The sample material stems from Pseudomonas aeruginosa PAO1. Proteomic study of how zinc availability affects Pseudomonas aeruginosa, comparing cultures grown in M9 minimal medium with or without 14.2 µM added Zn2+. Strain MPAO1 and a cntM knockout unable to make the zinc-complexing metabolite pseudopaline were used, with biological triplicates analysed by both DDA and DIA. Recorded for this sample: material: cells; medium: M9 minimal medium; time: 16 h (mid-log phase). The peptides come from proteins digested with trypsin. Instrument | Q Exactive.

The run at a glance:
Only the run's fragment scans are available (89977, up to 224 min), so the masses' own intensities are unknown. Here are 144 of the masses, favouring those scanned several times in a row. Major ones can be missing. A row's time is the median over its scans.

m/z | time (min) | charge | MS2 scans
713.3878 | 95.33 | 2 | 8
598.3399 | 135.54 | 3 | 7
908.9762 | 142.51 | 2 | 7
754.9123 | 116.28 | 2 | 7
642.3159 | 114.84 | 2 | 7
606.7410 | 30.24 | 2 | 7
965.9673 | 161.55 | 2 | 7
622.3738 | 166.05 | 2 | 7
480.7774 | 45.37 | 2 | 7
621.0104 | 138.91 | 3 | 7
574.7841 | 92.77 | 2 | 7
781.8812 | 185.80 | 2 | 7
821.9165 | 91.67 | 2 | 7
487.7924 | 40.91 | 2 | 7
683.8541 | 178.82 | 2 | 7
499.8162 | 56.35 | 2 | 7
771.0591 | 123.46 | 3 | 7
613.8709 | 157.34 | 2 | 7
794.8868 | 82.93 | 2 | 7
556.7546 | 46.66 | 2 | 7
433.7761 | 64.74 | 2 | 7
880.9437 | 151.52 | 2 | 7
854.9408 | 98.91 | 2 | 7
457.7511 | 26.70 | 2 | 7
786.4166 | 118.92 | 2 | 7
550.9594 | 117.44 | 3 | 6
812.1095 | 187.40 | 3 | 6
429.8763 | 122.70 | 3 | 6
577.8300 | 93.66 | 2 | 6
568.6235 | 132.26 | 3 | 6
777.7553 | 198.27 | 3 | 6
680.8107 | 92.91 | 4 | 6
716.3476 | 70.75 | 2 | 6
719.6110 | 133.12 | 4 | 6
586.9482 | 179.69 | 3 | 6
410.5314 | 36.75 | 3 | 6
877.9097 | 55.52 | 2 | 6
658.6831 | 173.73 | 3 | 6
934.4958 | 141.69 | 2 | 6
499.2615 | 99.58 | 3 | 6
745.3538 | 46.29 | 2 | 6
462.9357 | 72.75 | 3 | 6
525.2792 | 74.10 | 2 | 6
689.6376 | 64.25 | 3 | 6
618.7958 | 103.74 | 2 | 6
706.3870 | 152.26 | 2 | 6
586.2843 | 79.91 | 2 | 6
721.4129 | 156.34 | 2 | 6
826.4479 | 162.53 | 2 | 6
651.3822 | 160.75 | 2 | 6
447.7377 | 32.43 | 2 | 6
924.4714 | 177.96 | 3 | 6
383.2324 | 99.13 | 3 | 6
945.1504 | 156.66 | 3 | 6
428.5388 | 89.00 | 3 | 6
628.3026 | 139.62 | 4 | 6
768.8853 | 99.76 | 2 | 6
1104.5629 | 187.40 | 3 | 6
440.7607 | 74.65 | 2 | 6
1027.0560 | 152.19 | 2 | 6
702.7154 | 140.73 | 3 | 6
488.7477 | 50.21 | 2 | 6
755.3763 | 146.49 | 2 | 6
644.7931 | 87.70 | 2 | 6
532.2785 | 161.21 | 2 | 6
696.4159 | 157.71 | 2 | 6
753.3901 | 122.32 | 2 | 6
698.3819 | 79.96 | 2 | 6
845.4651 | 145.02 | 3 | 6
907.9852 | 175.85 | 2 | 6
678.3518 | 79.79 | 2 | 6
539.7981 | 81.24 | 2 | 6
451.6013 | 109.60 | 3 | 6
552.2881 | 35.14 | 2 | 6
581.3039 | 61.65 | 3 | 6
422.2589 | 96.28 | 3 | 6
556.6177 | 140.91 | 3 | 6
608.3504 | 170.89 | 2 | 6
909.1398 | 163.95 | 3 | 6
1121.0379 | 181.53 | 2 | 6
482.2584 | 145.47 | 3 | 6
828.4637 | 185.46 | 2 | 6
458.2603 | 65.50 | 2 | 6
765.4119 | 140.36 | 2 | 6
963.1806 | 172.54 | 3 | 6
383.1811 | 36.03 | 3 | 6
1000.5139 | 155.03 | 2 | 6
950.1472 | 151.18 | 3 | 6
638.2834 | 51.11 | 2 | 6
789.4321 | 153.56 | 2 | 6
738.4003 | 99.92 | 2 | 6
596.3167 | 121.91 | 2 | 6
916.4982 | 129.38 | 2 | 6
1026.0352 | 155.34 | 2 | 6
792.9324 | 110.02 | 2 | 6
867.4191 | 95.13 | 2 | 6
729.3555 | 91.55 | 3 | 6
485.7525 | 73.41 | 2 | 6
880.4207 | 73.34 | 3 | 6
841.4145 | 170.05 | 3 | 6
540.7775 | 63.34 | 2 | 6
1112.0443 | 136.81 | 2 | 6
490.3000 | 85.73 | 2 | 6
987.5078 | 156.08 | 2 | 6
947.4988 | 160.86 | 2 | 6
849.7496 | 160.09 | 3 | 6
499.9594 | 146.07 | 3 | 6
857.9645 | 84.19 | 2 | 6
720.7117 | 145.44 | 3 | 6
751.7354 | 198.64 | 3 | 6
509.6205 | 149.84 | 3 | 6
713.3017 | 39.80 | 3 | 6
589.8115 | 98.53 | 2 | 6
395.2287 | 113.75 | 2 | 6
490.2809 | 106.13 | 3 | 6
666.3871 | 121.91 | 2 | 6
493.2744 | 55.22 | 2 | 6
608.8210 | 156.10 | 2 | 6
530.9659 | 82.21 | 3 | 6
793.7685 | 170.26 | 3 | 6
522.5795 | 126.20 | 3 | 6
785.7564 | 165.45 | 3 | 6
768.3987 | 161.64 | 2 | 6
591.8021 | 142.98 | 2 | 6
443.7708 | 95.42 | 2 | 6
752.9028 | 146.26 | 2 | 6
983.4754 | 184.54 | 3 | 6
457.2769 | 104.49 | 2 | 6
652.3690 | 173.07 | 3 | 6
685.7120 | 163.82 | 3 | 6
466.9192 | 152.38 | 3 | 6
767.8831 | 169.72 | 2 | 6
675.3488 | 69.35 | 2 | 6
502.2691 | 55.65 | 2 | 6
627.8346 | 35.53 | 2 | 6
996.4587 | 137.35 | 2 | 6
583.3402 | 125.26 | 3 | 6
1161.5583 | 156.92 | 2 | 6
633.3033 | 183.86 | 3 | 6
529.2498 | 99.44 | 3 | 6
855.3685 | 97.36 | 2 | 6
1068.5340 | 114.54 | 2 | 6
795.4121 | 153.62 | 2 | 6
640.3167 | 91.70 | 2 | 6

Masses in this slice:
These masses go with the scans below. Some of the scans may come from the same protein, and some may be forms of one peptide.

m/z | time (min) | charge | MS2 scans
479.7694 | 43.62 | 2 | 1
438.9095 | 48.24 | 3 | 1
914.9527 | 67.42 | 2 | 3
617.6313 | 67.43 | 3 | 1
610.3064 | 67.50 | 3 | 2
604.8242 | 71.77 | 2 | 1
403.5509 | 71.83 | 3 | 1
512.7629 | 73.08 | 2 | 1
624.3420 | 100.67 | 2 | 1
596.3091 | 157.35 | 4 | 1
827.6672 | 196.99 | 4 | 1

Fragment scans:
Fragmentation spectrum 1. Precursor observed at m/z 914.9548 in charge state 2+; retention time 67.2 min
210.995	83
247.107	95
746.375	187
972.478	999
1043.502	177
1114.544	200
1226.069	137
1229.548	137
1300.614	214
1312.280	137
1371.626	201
Suggested sequence: TAATLAADAAPEPANSTTR
Confidence: fairly confident, 90%
Protein: Probable major facilitator superfamily (MFS) transporter (PA3749, Q9HXP5)
Ion assignments: 746.375: y7, 972.478: y9, 1043.502: y10, 1114.544: y11, 1229.548: y12, 1300.614: y13, 1371.626: y14

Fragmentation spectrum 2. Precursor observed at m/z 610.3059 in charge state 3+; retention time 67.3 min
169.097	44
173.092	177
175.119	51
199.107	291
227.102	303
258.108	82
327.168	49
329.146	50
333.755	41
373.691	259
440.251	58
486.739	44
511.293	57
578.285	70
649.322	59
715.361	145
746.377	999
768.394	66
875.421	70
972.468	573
Suggested sequence: TAATLAADAAPEPANSTTR
Confidence: fairly confident, 90%
Protein: Probable major facilitator superfamily (MFS) transporter (PA3749, Q9HXP5)
Ion assignments: 169.097: int(AP), 173.092: b2, 175.119: y1, 199.107: int(PE-CO), 227.102: int(PE), 258.108: int(AAD), 327.168: b4-H2O, 329.146: int(AADA), 373.691: y7(2+), 440.251: b5-H2O, 486.739: y9(2+), 578.285: y5, 649.322: y6, 715.361: b8, 746.377: y7, 768.394: b9-H2O, 875.421: y8, 972.468: y9

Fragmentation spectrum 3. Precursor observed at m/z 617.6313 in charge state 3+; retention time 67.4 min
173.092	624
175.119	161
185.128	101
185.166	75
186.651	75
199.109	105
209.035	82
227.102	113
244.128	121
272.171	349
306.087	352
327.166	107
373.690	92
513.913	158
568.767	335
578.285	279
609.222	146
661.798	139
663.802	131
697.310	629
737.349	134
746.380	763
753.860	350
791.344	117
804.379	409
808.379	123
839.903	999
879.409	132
Against scan 2, this peptide measures about 21.98 Da heavier. Recurring here: that scan's b2, y1, y5, y7 and y7(2+). Moved by the same mass: scan 2's b8 to 737.349.
Suggested sequence: TAATLAADAAPEPANSTTR and a sodium ion in place of a proton (+21.982 Da), position not fixed by the fragments
Confidence: fairly confident, 90%
Protein: Probable major facilitator superfamily (MFS) transporter (PA3749, Q9HXP5)
Ion assignments: 173.092: b2, 175.119: y1, 185.128: int(LA), 199.109: int(PE-CO), 227.102: int(PE), 244.128: b3, 327.166: b4-H2O, 373.690: y7(2+), 578.285: y5, 661.798: y13(2+), 697.310: y14(2+), 737.349: b8, 746.380: y7, 753.860: y15(2+), 804.379: y16(2+), 808.379: b9, 839.903: y17(2+), 879.409: b10

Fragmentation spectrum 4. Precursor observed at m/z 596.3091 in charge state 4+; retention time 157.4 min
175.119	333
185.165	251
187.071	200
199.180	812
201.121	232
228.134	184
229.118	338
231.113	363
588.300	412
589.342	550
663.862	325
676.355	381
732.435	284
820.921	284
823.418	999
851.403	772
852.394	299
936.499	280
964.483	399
Suggested sequence: unassigned

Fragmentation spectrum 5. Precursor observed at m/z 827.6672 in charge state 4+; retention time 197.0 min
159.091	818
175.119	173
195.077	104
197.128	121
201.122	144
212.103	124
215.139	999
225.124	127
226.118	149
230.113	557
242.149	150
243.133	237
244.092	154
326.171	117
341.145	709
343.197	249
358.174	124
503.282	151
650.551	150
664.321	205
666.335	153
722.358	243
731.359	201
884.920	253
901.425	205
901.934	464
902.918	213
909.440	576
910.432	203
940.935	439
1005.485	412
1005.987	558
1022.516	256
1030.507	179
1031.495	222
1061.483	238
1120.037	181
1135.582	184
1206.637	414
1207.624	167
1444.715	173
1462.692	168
Suggested sequence: not identified

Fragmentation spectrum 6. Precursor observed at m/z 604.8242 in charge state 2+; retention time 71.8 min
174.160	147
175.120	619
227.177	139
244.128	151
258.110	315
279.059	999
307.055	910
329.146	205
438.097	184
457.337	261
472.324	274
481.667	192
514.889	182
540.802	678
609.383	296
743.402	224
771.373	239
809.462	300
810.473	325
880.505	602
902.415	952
Suggested sequence: AGEAAAEHLLAR
Confidence: confident, 99%
Protein: HTH-type transcriptional regulator GntR (gntR, Q9I1F6)
Ion assignments: 175.120: y1, 227.177: int(LL), 258.110: b3, 329.146: b4, 472.324: y4, 540.802: y10(2+), 609.383: y5, 809.462: y7, 880.505: y8

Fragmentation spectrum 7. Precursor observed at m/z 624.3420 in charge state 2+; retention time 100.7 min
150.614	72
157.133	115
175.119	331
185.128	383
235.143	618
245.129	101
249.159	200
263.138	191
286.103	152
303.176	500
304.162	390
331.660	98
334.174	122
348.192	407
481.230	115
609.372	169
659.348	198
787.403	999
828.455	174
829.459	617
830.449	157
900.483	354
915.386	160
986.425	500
Suggested sequence: LAYIGAQLDQR
Confidence: confident, 99%
Protein: HTH-type transcriptional regulator GntR (gntR, Q9I1F6)
Ion assignments: 157.133: a2, 175.119: y1, 185.128: b2, 303.176: y2, 334.174: int(YIG), 348.192: b3, 659.348: y5, 787.403: y7, 900.483: y8

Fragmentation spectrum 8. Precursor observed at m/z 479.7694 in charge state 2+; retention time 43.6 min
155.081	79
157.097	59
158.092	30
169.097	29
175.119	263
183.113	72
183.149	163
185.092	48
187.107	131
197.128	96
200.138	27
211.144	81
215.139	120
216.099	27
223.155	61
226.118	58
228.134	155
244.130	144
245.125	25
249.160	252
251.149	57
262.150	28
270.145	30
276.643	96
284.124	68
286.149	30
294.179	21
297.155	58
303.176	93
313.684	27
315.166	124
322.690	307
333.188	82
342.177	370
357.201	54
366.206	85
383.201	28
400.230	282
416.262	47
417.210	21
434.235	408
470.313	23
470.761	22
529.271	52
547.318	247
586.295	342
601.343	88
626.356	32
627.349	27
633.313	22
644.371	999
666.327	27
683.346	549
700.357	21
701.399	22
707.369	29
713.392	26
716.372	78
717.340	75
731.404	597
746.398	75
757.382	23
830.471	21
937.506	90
Suggested sequence: AGVSPITASR
Confidence: confident, 99%
Protein: HTH-type transcriptional regulator GntR (gntR, Q9I1F6)
Ion assignments: 157.097: int(GV), 158.092: y1-NH3, 169.097: int(VS-H2O), 175.119: y1, 183.149: int(PI-CO), 185.092: int(SP), 187.107: int(VS), 197.128: int(IT-H2O), 200.138: a3, 211.144: int(PI), 215.139: int(IT), 226.118: int(GVS-H2O), 228.134: b3, 244.130: int(GVS), 245.125: y2-NH3, 262.150: y2, 297.155: b4-H2O, 313.684: y6-H2O(2+), 315.166: b4, 322.690: y6(2+), 333.188: y3, 357.201: y7-H2O(2+), 366.206: y7(2+), 417.210: y4-NH3, 434.235: y4, 470.761: parent-H2O(2+), 547.318: y5, 626.356: b7, 627.349: y6-NH3, 644.371: y6, 713.392: y7-H2O, 731.404: y7, 830.471: y8

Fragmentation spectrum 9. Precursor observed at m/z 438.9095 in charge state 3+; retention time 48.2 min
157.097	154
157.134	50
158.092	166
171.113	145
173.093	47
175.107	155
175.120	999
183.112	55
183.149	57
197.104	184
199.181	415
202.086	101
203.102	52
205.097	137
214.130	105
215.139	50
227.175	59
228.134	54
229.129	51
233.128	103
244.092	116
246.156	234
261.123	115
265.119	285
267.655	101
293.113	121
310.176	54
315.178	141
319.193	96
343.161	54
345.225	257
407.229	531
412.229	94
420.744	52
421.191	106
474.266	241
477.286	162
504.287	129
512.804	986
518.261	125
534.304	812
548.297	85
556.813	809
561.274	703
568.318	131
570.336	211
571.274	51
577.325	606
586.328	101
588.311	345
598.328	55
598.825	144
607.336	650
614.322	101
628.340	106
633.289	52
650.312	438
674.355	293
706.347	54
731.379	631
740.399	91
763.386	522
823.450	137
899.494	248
Suggested sequence: TTGRPTLNEVAR
Confidence: confident, 99%
Protein: HTH-type transcriptional regulator GntR (gntR, Q9I1F6)
Ion assignments: 158.092: y1-NH3, 175.107: a2, 175.120: y1, 203.102: b2, 229.129: y2-NH3, 246.156: y2, 315.178: int(TGR), 345.225: y3, 412.229: b8-H2O(2+), 474.266: y4, 548.297: y10-NH3(2+), 556.813: y10(2+), 586.328: a6, 588.311: y5, 598.328: y11-H2O(2+), 598.825: y11-NH3(2+), 607.336: y11(2+), 614.322: b6, 823.450: b8-H2O, 899.494: y8
Likely interfering peptide: LGGDPVYR, 2+, precursor 438.73. Ions: 171.113: b2, 228.134: b3, 343.161: b4, 534.304: y4, 706.347: y6

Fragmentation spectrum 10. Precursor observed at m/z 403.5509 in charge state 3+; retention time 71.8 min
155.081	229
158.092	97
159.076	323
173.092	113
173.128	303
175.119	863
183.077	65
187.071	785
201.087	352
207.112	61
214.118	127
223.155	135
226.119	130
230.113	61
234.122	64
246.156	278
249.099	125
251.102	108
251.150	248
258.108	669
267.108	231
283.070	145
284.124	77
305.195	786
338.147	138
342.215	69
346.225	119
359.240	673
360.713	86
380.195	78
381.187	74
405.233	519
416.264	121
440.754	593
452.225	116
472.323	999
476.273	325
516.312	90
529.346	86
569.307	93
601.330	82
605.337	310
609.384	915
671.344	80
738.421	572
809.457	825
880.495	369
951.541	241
Same neutral mass as scan 6, in a different charge state and at about the same time. Shared peaks include that scan's b3, y1, y4, y5, y7 and y8.
Suggested sequence: AGEAAAEHLLAR
Confidence: confident, 99%
Protein: HTH-type transcriptional regulator GntR (gntR, Q9I1F6)
Ion assignments: 158.092: y1-NH3, 159.076: int(GE-CO), 173.092: int(EA-CO), 175.119: y1, 183.077: int(EA-H2O), 187.071: int(GE), 201.087: int(EA), 214.118: int(AAA), 223.155: int(HL-CO), 230.113: a3, 246.156: y2, 249.099: int(EH-H2O), 251.150: int(HL), 258.108: b3, 267.108: int(EH), 305.195: y5(2+), 338.147: int(AEH), 342.215: y3-NH3, 359.240: y3, 360.713: y6-H2O(2+), 380.195: int(EHL), 405.233: y7(2+), 440.754: y8(2+), 472.323: y4, 476.273: y9(2+), 569.307: y11(2+), 609.384: y5, 738.421: y6, 809.457: y7, 880.495: y8, 951.541: y9

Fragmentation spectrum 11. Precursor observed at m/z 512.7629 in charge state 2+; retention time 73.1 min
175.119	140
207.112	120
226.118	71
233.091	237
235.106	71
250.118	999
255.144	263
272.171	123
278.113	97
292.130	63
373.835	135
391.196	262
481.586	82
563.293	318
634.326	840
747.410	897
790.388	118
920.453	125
Suggested sequence: NYLAYQPR
Confidence: confident, 99%
Protein: HTH-type transcriptional regulator GntR (gntR, Q9I1F6)
Ion assignments: 175.119: y1, 207.112: int(AY-CO), 226.118: int(QP), 235.106: int(AY), 250.118: a2, 255.144: y2-NH3, 272.171: y2, 278.113: b2, 292.130: int(YQ), 391.196: b3, 563.293: y4, 634.326: y5, 747.410: y6

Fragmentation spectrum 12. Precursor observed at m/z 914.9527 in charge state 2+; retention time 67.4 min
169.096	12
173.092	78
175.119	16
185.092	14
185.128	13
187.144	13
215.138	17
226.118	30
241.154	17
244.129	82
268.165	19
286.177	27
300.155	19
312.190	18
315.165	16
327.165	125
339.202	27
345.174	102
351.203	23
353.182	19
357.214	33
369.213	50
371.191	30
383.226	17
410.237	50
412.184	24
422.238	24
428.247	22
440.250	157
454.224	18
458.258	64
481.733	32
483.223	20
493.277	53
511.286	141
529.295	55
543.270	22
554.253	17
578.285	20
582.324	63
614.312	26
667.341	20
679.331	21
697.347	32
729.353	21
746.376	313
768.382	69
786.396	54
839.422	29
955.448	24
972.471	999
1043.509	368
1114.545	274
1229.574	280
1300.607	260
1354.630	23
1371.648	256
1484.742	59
Same precursor as scan 1 and at about the same time. Recurring here: scan 1's y7, y9, y10, y11, y12, y13 and y14.
Suggested sequence: TAATLAADAAPEPANSTTR
Confidence: confident, 99%
Protein: Probable major facilitator superfamily (MFS) transporter (PA3749, Q9HXP5)
Ion assignments: 169.096: int(AP), 173.092: b2, 175.119: y1, 185.128: int(LA), 187.144: int(TL-CO), 215.138: int(TL), 226.118: b3-H2O, 244.129: b3, 268.165: int(ATL-H2O), 286.177: int(ATL), 327.165: b4-H2O, 345.174: b4, 357.214: int(AATL), 371.191: int(LAAD), 412.184: int(EPAN), 440.250: b5-H2O, 458.258: b5, 511.286: b6-H2O, 529.295: b6, 578.285: y5, 582.324: b7-H2O, 697.347: b8-H2O, 729.353: y7-NH3, 746.376: y7, 768.382: b9-H2O, 786.396: b9, 839.422: b10-H2O, 955.448: y9-NH3, 972.471: y9, 1043.509: y10, 1114.545: y11, 1229.574: y12, 1300.607: y13, 1354.630: y14-NH3, 1371.648: y14, 1484.742: y15

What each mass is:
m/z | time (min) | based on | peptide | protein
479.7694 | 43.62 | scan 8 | AGVSPITASR | gntR
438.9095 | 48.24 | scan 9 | TTGRPTLNEVAR | gntR
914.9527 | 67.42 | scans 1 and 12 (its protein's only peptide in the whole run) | TAATLAADAAPEPANSTTR | Probable major facilitator superfamily (MFS) transporter (Q9HXP5) (rests on one peptide)
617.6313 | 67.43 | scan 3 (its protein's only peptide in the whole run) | TAATLAADAAPEPANSTTR with a sodium ion in place of a proton (+21.982 Da); the site is not settled | Probable major facilitator superfamily (MFS) transporter (Q9HXP5) (rests on one peptide)
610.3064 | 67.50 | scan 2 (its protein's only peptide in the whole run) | TAATLAADAAPEPANSTTR | Probable major facilitator superfamily (MFS) transporter (Q9HXP5) (rests on one peptide)
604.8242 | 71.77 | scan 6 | AGEAAAEHLLAR | gntR
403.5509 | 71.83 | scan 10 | AGEAAAEHLLAR | gntR
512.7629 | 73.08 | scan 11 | NYLAYQPR | gntR
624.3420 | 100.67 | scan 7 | LAYIGAQLDQR | gntR
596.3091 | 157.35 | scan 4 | unknown | -
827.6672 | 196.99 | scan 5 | unknown | -

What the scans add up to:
- Scans 6, 7, 8, 9, 10 and 11: 5 peptides of HTH-type transcriptional regulator GntR (gntR, Q9I1F6). These scans cover residues 12-23, 25-34, 124-131, 177-188 and 193-203 of its 343 residues.